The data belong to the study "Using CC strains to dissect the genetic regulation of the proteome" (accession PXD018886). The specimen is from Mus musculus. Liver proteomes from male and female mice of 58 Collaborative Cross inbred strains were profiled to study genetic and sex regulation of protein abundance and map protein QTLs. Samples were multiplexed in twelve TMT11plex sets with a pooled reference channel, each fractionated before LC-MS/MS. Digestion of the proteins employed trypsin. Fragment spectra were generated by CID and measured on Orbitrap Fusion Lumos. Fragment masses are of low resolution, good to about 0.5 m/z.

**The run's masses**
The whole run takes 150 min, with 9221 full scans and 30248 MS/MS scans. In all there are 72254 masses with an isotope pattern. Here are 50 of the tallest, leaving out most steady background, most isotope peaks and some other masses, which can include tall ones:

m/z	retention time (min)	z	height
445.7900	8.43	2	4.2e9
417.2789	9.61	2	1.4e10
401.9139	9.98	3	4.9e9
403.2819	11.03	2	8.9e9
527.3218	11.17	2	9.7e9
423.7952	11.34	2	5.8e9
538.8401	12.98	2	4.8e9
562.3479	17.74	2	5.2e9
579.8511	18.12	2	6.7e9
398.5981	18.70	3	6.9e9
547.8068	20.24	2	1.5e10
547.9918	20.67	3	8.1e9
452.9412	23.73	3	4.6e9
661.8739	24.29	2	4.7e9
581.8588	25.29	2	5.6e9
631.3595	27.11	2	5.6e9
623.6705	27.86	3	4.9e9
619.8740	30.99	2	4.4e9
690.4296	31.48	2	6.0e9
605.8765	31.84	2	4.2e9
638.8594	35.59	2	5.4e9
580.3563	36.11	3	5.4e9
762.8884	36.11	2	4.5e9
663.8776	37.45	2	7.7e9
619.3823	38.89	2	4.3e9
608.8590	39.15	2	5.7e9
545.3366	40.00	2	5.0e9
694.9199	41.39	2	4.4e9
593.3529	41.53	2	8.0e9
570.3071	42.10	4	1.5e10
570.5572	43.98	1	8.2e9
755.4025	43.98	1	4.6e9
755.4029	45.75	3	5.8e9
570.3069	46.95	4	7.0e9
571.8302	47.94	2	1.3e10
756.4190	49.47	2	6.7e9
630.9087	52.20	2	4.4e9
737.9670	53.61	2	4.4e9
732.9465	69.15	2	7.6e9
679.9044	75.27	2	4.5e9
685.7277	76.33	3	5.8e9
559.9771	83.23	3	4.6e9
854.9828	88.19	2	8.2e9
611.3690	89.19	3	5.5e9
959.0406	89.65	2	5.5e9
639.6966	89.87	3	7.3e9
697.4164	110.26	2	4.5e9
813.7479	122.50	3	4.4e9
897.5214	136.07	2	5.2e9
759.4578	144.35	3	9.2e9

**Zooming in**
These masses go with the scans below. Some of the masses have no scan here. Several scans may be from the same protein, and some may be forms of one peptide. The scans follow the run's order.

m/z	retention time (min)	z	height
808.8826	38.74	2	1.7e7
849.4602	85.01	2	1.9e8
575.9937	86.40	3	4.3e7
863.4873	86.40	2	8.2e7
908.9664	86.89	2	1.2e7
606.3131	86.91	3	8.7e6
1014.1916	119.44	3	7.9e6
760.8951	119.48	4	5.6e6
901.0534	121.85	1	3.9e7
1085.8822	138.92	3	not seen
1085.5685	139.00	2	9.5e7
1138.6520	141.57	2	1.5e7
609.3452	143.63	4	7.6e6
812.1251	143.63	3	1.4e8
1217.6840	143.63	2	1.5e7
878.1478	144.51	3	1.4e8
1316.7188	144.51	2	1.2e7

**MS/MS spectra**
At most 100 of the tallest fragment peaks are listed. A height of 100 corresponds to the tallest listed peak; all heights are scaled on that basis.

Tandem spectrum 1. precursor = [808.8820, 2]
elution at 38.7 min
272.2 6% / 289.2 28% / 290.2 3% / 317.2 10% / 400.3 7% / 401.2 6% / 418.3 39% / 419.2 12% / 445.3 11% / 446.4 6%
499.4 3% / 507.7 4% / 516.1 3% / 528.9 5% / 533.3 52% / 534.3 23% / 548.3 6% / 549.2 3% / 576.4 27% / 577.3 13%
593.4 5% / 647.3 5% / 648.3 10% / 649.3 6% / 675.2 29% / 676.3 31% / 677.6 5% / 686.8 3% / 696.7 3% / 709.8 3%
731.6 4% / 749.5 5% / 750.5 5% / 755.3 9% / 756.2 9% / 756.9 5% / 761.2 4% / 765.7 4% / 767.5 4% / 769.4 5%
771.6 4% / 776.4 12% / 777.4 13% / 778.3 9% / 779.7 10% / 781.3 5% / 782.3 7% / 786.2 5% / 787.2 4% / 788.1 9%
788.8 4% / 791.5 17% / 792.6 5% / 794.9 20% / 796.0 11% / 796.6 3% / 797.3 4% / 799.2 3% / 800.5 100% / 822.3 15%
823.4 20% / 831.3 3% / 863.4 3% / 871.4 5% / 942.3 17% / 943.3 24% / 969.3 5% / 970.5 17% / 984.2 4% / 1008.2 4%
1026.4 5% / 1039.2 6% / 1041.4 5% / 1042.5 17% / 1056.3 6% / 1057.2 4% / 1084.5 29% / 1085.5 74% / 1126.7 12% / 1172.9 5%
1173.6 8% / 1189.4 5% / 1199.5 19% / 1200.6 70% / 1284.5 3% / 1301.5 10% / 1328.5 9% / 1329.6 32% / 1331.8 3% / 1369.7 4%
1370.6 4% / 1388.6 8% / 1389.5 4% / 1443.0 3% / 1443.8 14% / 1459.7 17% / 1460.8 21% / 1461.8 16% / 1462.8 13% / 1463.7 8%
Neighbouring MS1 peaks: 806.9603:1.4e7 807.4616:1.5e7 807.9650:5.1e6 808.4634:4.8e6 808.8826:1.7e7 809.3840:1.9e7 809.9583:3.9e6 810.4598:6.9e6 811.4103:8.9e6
Match: (+229.16)-SQMVFFDDENR 0.99
Protein: Magnesium-dependent phosphatase 1 (Mdp1, Q9D967)
Fragment matches: 289.2 (y(2) or a(1)) | 317.2 (b(1)) | 418.3 (y(3)) | 419.2 (y(3) 13C) | 445.3 (b(2)) | 516.1 (y(4)-NH3) | 533.3 (y(4)) | 534.3 (y(4) 13C) | 548.3 (a(3)) | 576.4 (b(3)) | 577.3 (b(3) 13C) | 647.3 (a(4)) | 648.3 (y(5)) | 675.2 (b(4)) | 822.3 (b(5)) | 942.3 (y(7)) | 969.3 (b(6)) | 1041.4 (y(8)) | 1084.5 (b(7)) | 1199.5 (b(8)) | 1328.5 (b(9))

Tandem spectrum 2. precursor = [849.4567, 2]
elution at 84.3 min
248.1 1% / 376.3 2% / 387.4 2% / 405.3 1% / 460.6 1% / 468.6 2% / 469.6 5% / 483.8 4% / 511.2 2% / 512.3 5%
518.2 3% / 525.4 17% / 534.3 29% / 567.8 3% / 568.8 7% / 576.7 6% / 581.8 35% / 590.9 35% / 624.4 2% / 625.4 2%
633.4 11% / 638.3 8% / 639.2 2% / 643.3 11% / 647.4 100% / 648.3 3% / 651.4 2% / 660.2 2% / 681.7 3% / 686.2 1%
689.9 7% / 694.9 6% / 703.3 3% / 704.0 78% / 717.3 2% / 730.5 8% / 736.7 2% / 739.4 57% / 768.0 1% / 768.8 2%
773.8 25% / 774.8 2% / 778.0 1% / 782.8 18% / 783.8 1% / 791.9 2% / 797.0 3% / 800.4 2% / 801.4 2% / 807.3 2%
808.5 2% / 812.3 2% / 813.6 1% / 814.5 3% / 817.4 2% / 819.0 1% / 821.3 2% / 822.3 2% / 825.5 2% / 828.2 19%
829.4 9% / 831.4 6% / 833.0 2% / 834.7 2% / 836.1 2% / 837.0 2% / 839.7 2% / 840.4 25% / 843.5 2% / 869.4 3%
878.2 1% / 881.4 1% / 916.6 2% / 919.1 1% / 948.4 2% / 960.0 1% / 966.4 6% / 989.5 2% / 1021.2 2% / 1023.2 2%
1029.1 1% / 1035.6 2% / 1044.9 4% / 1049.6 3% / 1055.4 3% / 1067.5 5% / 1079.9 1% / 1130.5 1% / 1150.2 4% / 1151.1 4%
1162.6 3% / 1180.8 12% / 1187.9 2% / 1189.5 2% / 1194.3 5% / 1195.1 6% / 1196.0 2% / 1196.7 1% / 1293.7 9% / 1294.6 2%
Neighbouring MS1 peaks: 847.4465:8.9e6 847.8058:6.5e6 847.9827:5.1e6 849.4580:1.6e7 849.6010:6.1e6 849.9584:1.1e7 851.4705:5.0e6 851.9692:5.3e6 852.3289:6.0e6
Match: (+229.16)-INGEWHTIILASD 0.99
Protein: Major urinary protein 11 (Mup11, P04938) (or a close relative)
Fragment matches: 518.2 (y(5)) | 525.4 (b(7)-H2O++) | 534.3 (b(7)++) | 581.8 (b(8)-H2O++) | 590.9 (b(8)++) | 643.3 (b(4)) | 647.4 (b(9)++) | 704.0 (b(10)++) | 739.4 (b(11)++) | 782.8 (b(12)++) | 829.4 (b(5)) | 840.4 (p-H2O++) | 869.4 (y(8)) | 966.4 (b(6)) | 1049.6 (b(7)-H2O) | 1067.5 (b(7)) | 1162.6 (b(8)-H2O) | 1293.7 (b(9)) | 1294.6 (b(9) 13C)

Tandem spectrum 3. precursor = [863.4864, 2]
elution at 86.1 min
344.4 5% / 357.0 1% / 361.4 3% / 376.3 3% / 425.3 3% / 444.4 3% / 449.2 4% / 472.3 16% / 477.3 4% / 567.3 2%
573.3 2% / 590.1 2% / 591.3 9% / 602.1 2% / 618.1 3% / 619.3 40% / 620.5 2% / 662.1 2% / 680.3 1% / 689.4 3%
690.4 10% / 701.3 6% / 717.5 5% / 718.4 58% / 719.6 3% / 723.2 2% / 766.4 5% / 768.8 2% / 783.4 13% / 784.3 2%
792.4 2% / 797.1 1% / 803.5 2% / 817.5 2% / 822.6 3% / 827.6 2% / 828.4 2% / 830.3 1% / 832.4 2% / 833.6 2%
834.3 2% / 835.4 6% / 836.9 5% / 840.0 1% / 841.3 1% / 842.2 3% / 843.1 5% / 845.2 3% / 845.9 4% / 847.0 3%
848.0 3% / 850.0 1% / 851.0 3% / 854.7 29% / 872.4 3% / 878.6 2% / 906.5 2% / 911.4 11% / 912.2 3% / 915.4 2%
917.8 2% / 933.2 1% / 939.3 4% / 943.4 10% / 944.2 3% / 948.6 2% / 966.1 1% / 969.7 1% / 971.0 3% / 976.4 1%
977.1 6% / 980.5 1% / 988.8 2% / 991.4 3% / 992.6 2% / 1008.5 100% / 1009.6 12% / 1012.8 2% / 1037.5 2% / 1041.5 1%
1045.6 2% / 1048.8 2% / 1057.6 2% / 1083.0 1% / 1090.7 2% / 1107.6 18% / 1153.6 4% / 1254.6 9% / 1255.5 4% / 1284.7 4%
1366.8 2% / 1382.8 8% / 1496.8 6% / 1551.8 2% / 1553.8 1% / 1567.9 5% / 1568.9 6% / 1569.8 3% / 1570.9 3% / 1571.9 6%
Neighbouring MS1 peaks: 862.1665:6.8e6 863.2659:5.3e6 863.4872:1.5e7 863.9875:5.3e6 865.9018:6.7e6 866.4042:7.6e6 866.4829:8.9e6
Match: (+229.16)-NQFVPGAPLMGPLR 0.99
Protein: UDP-glucuronosyltransferase (Ugt1a6b, K9J7B2)
Fragment matches: 425.3 (y(4)-NH3) | 472.3 (b(2)) | 591.3 (a(3)) | 619.3 (b(3)) | 690.4 (a(4)) | 701.3 (b(4)-NH3) | 718.4 (b(4)) | 766.4 (y(7)-NH3) | 783.4 (y(7)) | 784.3 (y(7) 13C) | 854.7 (p-H2O++) | 872.4 (b(6)) | 911.4 (y(9)) | 915.4 (a(7)) | 943.4 (b(7)) | 944.2 (b(7) 13C) | 991.4 (y(10)-NH3) | 992.6 (y(10)-NH3 13C) | 1008.5 (y(10)) | 1009.6 (y(10) 13C) | 1107.6 (y(11)) | 1153.6 (b(9)) | 1254.6 (y(12)) | 1255.5 (y(12) 13C) | 1284.7 (b(10)) | 1382.8 (y(13)) | 1551.8 (b(13))

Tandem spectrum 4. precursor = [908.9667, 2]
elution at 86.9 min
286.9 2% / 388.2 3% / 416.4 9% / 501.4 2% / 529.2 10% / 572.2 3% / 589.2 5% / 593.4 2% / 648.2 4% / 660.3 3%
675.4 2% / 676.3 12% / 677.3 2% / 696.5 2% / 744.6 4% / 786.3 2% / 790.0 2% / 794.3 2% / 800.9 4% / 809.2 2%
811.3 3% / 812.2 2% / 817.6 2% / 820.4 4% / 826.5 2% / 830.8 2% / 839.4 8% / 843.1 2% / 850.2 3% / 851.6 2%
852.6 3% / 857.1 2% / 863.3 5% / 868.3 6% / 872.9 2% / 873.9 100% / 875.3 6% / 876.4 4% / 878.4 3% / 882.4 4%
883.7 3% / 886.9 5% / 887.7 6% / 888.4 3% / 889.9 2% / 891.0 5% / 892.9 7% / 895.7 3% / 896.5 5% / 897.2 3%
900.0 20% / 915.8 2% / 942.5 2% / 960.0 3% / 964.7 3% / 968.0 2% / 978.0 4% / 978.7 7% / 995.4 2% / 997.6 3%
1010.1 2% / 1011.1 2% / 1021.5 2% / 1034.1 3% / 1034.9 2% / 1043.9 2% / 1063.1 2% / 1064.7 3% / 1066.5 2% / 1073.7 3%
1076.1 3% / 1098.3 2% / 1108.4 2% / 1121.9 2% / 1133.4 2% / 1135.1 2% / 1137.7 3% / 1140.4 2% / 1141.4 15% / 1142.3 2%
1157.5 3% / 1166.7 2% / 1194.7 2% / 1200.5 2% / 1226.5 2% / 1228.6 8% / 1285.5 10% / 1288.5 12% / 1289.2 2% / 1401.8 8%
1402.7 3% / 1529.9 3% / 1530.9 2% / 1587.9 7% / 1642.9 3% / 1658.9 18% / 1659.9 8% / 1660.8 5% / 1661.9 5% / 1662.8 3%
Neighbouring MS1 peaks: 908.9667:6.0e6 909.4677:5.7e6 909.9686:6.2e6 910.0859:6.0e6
Match: (+229.16)-GELFYGTC(+57.02)AGPFLR 0.99
Protein: Alpha-defensin 21 (Defa21, Q8C1P2) (or a close relative)
Fragment matches: 388.2 (a(2)) | 416.4 (b(2)) | 501.4 (a(3)) | 529.2 (b(3)) | 572.2 (y(5)-NH3) | 589.2 (y(5)) | 660.3 (y(6)) | 676.3 (b(4)) | 677.3 (b(4) 13C) | 811.3 (a(5)) | 820.4 (y(7)) | 839.4 (b(5)) | 878.4 (b(6)-H2O) | 896.5 (b(6)) | 900.0 (p-H2O++) | 997.6 (b(7)) | 1141.4 (y(10)) | 1142.3 (y(10) 13C) | 1157.5 (b(8)) | 1200.5 (a(9)) | 1228.6 (b(9)) | 1285.5 (b(10)) | 1288.5 (y(11)) | 1642.9 (b(13))

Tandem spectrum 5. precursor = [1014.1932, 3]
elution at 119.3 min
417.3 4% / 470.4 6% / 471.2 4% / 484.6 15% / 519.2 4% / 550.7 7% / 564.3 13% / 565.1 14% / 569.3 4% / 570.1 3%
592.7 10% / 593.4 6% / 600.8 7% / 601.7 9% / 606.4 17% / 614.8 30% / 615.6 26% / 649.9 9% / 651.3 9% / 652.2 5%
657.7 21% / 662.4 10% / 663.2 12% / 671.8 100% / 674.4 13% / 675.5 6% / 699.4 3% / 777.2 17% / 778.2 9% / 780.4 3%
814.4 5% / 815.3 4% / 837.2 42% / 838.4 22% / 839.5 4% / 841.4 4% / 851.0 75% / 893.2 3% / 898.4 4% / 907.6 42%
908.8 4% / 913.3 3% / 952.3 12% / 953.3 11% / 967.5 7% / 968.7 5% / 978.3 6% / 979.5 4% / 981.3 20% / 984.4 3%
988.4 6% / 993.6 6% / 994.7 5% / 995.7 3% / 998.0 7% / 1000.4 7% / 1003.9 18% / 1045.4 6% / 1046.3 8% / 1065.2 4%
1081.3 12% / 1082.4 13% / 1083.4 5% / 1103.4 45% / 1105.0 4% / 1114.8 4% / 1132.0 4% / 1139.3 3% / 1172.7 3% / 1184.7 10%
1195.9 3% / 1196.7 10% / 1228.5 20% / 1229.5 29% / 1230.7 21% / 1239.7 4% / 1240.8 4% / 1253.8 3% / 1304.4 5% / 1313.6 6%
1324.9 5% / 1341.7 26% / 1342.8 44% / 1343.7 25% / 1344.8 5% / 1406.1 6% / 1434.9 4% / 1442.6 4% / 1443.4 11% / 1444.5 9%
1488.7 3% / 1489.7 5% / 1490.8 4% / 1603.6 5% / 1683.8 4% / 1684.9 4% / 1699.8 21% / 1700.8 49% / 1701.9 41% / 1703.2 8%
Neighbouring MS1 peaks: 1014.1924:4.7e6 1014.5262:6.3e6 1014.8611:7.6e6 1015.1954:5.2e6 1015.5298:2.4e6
Match: (+229.16)-SK(+229.16)PPVC(+57.02)TLPNFLFEDGESFGQGR 0.99
Protein: TBC domain-containing protein kinase-like protein (Tbck, Q8BM85)
Fragment matches: 417.3 (y(4)) | 484.6 (b(5)++) | 564.3 (y(5) or b(6)++) | 614.8 (y(11)++ or b(7)++) | 651.3 (y(6)) | 662.4 (y(12)-H2O++ or b(8)-H2O++) | 671.8 (y(12)++ or b(8)++) | 674.4 (b(2)) | 675.5 (b(2) 13C) | 777.2 (b(10)++) | 780.4 (y(7)) | 837.2 (y(8)) | 952.3 (y(9)) | 967.5 (b(5)) | 968.7 (b(5) 13C) | 1081.3 (y(10)) | 1228.5 (y(11)) | 1488.7 (y(13)) | 1699.8 (b(11) or y(15))

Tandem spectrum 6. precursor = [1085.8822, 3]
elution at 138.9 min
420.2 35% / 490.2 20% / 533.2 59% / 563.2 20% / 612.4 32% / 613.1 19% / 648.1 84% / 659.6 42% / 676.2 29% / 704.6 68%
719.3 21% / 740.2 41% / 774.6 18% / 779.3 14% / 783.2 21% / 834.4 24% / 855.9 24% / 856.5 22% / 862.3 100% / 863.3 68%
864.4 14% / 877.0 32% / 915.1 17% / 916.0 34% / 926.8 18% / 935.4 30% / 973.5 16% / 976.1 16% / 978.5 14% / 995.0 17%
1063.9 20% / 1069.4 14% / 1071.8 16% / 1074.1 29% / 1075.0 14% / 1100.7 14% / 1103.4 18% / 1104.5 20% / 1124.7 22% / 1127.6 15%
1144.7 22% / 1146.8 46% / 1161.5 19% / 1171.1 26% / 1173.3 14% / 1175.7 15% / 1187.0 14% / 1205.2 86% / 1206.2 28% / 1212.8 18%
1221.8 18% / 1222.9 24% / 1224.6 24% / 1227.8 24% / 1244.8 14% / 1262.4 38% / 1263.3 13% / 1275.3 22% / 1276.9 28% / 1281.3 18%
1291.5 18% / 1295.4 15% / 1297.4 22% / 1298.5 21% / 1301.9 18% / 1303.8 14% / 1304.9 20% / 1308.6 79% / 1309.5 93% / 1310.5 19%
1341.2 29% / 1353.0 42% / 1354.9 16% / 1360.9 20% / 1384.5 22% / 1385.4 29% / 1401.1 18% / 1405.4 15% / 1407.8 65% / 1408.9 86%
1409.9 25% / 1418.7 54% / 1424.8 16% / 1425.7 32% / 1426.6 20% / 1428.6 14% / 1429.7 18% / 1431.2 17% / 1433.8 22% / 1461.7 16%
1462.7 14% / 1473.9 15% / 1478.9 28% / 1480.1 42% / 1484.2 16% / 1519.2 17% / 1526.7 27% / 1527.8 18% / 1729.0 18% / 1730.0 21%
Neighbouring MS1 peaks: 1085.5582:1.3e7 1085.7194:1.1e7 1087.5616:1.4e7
Match: (+229.16)-ELPAGIN(+0.98)SIVAIASYTGYNQEDSVIMNR 0.35; (+229.16)-ELPAGINSIVAIASYTGYN(+0.98)QEDSVIMNR 0.25; (+229.16)-ELPAGINSIVAIASYTGYNQ(+0.98)EDSVIMNR 0.10
Localization is not certain.
Protein: DNA-directed RNA polymerase II subunit RPB2 (Polr2b, Q8CFI7), if the peptide is right
Fragment matches (best match): 420.2 (y(3)) | 533.2 (y(4)) | 719.3 (y(6)) | 834.4 (y(7)) | 916.0 (b(16)++) | 1224.6 (b(10)) | 1303.8 (b(23)-H2O++) | 1308.6 (y(24)++) | 1408.9 (b(12)) | 1409.9 (b(12) 13C) | 1418.7 (b(25)++) | 1425.7 (y(12)) | 1426.6 (y(12) 13C) | 1480.1 (b(13)) | 1484.2 (b(26)++) | 1526.7 (y(13)) | 1527.8 (y(13) 13C) | 1730.0 (b(15))

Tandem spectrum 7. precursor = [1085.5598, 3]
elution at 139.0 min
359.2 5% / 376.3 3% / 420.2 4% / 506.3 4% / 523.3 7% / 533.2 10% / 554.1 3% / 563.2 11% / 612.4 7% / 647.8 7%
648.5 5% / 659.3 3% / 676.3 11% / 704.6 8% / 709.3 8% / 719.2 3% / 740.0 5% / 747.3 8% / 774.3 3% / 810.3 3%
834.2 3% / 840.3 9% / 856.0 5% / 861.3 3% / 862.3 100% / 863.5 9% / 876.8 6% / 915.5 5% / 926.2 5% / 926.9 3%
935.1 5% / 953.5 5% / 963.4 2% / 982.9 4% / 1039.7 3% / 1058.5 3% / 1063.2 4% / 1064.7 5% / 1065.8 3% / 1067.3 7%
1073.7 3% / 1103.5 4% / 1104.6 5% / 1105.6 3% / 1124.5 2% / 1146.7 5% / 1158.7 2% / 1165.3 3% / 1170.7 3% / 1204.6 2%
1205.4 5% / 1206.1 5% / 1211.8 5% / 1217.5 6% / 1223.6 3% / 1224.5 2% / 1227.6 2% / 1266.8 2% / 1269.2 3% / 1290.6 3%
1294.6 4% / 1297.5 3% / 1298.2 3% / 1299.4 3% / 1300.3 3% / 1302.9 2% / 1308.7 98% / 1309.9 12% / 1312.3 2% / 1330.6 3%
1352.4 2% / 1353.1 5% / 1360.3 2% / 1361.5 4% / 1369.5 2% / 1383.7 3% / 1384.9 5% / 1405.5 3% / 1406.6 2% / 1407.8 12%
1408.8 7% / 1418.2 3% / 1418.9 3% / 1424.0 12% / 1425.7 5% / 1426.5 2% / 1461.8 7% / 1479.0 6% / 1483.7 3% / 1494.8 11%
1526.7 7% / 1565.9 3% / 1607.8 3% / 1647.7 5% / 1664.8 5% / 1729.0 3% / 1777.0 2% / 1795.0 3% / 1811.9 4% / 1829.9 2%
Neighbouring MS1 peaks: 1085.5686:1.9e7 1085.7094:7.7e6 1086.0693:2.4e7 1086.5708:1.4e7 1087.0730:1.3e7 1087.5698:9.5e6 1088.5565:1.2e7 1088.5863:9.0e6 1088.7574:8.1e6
Match: (+229.16)-ELPAGINSIVAIASYTGYNQEDSVIMNR 0.99
Protein: DNA-directed RNA polymerase II subunit RPB2 (Polr2b, Q8CFI7)
Fragment matches: 359.2 (b(1)) | 420.2 (y(3)) | 533.2 (y(4)) | 563.2 (b(9)++) | 963.4 (y(8)) | 1407.8 (b(12)) | 1408.8 (b(12) 13C) | 1418.2 (b(25)++) | 1425.7 (y(12)) | 1426.5 (y(12) 13C) | 1479.0 (b(13)) | 1526.7 (y(13)) | 1565.9 (b(14)) | 1729.0 (b(15))

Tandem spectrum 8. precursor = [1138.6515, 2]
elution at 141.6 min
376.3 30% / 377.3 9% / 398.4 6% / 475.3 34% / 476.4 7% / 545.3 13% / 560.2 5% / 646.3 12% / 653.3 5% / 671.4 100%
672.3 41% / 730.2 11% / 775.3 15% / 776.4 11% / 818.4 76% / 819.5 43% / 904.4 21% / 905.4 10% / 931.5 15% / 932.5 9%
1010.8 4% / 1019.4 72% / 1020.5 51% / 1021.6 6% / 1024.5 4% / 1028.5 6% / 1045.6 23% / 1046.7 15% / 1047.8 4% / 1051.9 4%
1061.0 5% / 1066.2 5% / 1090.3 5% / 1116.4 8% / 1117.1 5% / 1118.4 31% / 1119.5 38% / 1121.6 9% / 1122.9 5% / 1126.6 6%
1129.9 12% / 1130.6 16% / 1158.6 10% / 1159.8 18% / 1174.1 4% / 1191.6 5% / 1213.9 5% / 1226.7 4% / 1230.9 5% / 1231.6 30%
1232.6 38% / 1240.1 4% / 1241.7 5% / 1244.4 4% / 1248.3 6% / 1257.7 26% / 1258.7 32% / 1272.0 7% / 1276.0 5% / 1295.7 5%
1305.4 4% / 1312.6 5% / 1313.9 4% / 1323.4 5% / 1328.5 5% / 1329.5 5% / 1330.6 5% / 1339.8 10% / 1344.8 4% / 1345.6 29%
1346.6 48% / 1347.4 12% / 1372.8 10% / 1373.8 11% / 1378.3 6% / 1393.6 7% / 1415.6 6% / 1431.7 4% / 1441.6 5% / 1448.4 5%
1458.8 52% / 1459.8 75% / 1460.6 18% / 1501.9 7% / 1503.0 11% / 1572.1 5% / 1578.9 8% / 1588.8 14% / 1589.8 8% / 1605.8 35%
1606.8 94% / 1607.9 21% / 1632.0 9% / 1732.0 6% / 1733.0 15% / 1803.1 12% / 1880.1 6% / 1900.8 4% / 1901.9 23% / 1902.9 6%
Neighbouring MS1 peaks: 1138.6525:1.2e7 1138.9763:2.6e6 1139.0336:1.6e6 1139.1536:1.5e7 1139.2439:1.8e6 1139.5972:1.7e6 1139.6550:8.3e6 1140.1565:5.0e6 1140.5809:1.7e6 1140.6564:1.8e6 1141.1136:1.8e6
Match: (+229.16)-PAFTEEDVLNIFPVVK(+229.16) 0.99
Protein: Clustered mitochondria protein homolog (Cluh, Q5SW19)
Fragment matches: 376.3 (y(1)) | 377.3 (y(1) 13C) | 475.3 (y(2)) | 476.4 (y(2) 13C) | 545.3 (b(3)) | 646.3 (b(4)) | 653.3 (y(4)-H2O) | 671.4 (y(4)) | 672.3 (y(4) 13C) | 775.3 (b(5)) | 818.4 (y(5)) | 819.5 (y(5) 13C) | 904.4 (b(6)) | 905.4 (b(6) 13C) | 931.5 (y(6)) | 932.5 (y(6) 13C) | 1019.4 (b(7)) | 1020.5 (b(7) 13C) | 1028.5 (y(7)-NH3) | 1045.6 (y(7)) | 1046.7 (y(7) 13C) | 1118.4 (b(8)) | 1129.9 (p-H2O++) | 1130.6 (p-NH3++) | 1158.6 (y(8)) | 1231.6 (b(9)) | 1257.7 (y(9)) | 1345.6 (b(10)) | 1372.8 (y(10)) | 1441.6 (b(11)-NH3) | 1458.8 (b(11)) | 1501.9 (y(11)) | 1588.8 (b(12)-NH3) | 1589.8 (b(12)-NH3 13C) | 1605.8 (b(12)) | 1732.0 (y(13))

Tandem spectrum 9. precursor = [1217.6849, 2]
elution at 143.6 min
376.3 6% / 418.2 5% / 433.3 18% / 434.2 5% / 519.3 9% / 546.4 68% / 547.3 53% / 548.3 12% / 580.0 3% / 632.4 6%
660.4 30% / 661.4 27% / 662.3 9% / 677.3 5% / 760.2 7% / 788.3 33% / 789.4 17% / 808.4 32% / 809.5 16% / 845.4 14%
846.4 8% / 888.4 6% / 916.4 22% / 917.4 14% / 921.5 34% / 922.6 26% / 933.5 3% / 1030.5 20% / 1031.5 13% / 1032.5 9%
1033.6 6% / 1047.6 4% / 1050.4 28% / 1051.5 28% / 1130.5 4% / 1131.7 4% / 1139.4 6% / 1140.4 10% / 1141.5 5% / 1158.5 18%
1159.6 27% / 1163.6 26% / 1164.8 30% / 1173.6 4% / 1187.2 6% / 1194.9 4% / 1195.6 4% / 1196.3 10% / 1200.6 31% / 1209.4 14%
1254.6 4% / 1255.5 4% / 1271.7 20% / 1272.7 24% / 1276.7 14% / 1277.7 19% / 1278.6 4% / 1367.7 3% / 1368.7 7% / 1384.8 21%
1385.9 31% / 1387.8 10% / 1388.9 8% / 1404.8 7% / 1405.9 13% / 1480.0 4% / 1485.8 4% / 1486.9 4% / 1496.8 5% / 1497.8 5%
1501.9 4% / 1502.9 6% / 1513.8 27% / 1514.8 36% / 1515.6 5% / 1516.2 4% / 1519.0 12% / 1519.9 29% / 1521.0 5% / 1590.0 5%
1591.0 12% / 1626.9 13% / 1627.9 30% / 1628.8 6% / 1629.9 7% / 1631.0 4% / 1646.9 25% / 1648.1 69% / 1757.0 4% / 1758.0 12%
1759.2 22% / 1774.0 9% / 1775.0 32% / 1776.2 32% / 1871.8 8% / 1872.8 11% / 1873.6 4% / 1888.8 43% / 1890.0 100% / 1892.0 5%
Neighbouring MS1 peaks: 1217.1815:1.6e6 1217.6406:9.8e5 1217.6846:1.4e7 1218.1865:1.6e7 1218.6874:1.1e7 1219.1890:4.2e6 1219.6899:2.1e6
Match: (+229.16)-TSEIQGANQLLELFDLGK(+229.16) 0.99
Protein: Magnesium-dependent phosphatase 1 (Mdp1, Q9D967)
Fragment matches: 376.3 (y(1)) | 418.2 (b(2)) | 433.3 (y(2)) | 434.2 (y(2) 13C) | 519.3 (a(3)) | 546.4 (y(3)) | 632.4 (a(4)) | 660.4 (b(4)) | 661.4 (y(4)) | 662.3 (y(4) 13C) | 788.3 (b(5)) | 789.4 (b(5) 13C) | 808.4 (y(5)) | 809.5 (y(5) 13C) | 845.4 (b(6)) | 846.4 (b(6) 13C) | 888.4 (a(7)) | 916.4 (b(7)) | 917.4 (b(7) 13C) | 921.5 (y(6)) | 922.6 (y(6) 13C) | 1030.5 (b(8)) | 1031.5 (b(8) 13C) | 1050.4 (y(7)) | 1130.5 (a(9)) | 1158.5 (b(9)) | 1163.6 (y(8)) | 1254.6 (b(10)-NH3) | 1255.5 (b(10)-NH3 13C) | 1271.7 (b(10)) | 1276.7 (y(9)) | 1367.7 (b(11)-NH3) | 1384.8 (b(11)) | 1387.8 (y(10)-NH3) | 1388.9 (y(10)-NH3 13C) | 1404.8 (y(10)) | 1485.8 (a(12)) | 1496.8 (b(12)-NH3) | 1497.8 (b(12)-NH3 13C) | 1501.9 (y(11)-NH3) | 1513.8 (b(12)) | 1519.0 (y(11)) | 1590.0 (y(12)) | 1626.9 (b(13)) | 1629.9 (y(13)-NH3) | 1631.0 (y(13)-NH3 13C) | 1646.9 (y(13)) | 1774.0 (b(14)) | 1775.0 (y(14)) | 1776.2 (y(14) 13C) | 1871.8 (b(15)-NH3) | 1872.8 (b(15)-NH3 13C) | 1888.8 (b(15))

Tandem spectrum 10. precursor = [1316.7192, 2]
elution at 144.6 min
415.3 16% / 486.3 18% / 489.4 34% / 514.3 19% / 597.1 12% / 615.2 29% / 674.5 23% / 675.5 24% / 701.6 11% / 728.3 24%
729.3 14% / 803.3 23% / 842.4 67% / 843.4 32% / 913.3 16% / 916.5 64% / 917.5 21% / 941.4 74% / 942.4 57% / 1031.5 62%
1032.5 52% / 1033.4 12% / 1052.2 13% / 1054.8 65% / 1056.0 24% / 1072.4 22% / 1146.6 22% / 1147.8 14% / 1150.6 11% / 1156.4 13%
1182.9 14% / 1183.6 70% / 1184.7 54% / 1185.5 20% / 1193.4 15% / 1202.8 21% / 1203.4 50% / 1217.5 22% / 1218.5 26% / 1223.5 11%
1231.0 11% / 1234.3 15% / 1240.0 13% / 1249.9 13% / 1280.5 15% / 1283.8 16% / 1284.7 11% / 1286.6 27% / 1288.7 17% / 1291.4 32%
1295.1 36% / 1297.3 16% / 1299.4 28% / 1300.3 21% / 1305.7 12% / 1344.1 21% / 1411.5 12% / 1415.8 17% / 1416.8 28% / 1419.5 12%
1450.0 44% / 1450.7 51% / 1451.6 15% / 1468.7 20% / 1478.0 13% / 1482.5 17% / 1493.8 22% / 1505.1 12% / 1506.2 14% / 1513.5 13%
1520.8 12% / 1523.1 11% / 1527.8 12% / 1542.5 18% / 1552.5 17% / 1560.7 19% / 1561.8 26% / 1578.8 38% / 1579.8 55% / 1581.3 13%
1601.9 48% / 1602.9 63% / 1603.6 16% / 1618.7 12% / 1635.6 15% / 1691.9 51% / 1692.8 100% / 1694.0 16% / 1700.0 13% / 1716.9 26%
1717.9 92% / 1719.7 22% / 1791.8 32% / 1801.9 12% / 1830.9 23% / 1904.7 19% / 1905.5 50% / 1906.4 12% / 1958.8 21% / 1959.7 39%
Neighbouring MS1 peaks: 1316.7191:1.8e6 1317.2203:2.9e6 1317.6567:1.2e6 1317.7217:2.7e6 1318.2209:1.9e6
Match: (+229.16)-GAGVTLNVLEMTADDLENALK(+229.16) 0.99
Protein: UDP-glucuronosyltransferase (Ugt1a6b, K9J7B2) (or a close relative)
Fragment matches: 415.3 (b(3)) | 486.3 (a(4)) | 489.4 (y(2)) | 514.3 (b(4)) | 615.2 (b(5)) | 674.5 (y(4)) | 728.3 (b(6)) | 729.3 (b(6) 13C) | 803.3 (y(5)) | 842.4 (b(7)) | 843.4 (b(7) 13C) | 916.5 (y(6)) | 917.5 (y(6) 13C) | 941.4 (b(8)) | 942.4 (b(8) 13C) | 1031.5 (y(7)) | 1032.5 (y(7) 13C) | 1054.8 (b(9)) | 1056.0 (b(9) 13C) | 1146.6 (y(8)) | 1183.6 (b(10)) | 1184.7 (b(10) 13C) | 1217.5 (y(9)) | 1415.8 (b(12)) | 1450.0 (y(11)) | 1468.7 (b(13)-H2O) | 1560.7 (y(12)-H2O) | 1561.8 (y(12)-NH3) | 1578.8 (y(12)) | 1601.9 (b(14)) | 1691.9 (y(13)) | 1716.9 (b(15)) | 1904.7 (y(15)) | 1958.8 (b(17))

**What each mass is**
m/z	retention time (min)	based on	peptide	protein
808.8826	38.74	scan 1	(+229.16)-SQMVFFDDENR	Mdp1
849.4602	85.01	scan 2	(+229.16)-INGEWHTIILASD	Mup11 (or a close relative)
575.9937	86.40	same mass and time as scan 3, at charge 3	(+229.16)-NQFVPGAPLMGPLR	Ugt1a6b
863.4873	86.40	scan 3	(+229.16)-NQFVPGAPLMGPLR	Ugt1a6b
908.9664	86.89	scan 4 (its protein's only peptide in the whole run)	(+229.16)-GELFYGTC(+57.02)AGPFLR	Defa21 (or a close relative) (rests on one peptide)
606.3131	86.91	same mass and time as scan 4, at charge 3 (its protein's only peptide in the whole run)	(+229.16)-GELFYGTC(+57.02)AGPFLR	Defa21 (or a close relative) (rests on one peptide)
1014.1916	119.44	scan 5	(+229.16)-SK(+229.16)PPVC(+57.02)TLPNFLFEDGESFGQGR	Tbck
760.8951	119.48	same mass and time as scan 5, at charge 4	(+229.16)-SK(+229.16)PPVC(+57.02)TLPNFLFEDGESFGQGR	Tbck
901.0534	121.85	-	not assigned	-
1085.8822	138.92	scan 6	(+229.16)-ELPAGIN(+0.98)SIVAIASYTGYNQEDSVIMNR (only a guess)	Polr2b, if the peptide is right
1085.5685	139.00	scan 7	(+229.16)-ELPAGINSIVAIASYTGYNQEDSVIMNR	Polr2b
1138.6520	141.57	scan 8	(+229.16)-PAFTEEDVLNIFPVVK(+229.16)	Cluh
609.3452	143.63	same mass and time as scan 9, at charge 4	(+229.16)-TSEIQGANQLLELFDLGK(+229.16)	Mdp1
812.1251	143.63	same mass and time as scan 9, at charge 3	(+229.16)-TSEIQGANQLLELFDLGK(+229.16)	Mdp1
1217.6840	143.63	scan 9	(+229.16)-TSEIQGANQLLELFDLGK(+229.16)	Mdp1
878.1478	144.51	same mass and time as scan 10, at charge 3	(+229.16)-GAGVTLNVLEMTADDLENALK(+229.16)	Ugt1a6b (or a close relative)
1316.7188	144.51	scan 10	(+229.16)-GAGVTLNVLEMTADDLENALK(+229.16)	Ugt1a6b (or a close relative)

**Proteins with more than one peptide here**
- Scans 1 and 9: 2 peptides of Magnesium-dependent phosphatase 1 (Mdp1, Q9D967). These scans cover residues 71-88 and 116-126 of its 164 residues.
- Scans 3 and 10: 2 peptides of UDP-glucuronosyltransferase (Ugt1a6b, K9J7B2). These scans cover residues 97-110 and 406-426 of its 531 residues. 1 of the peptides could also come from a close relative.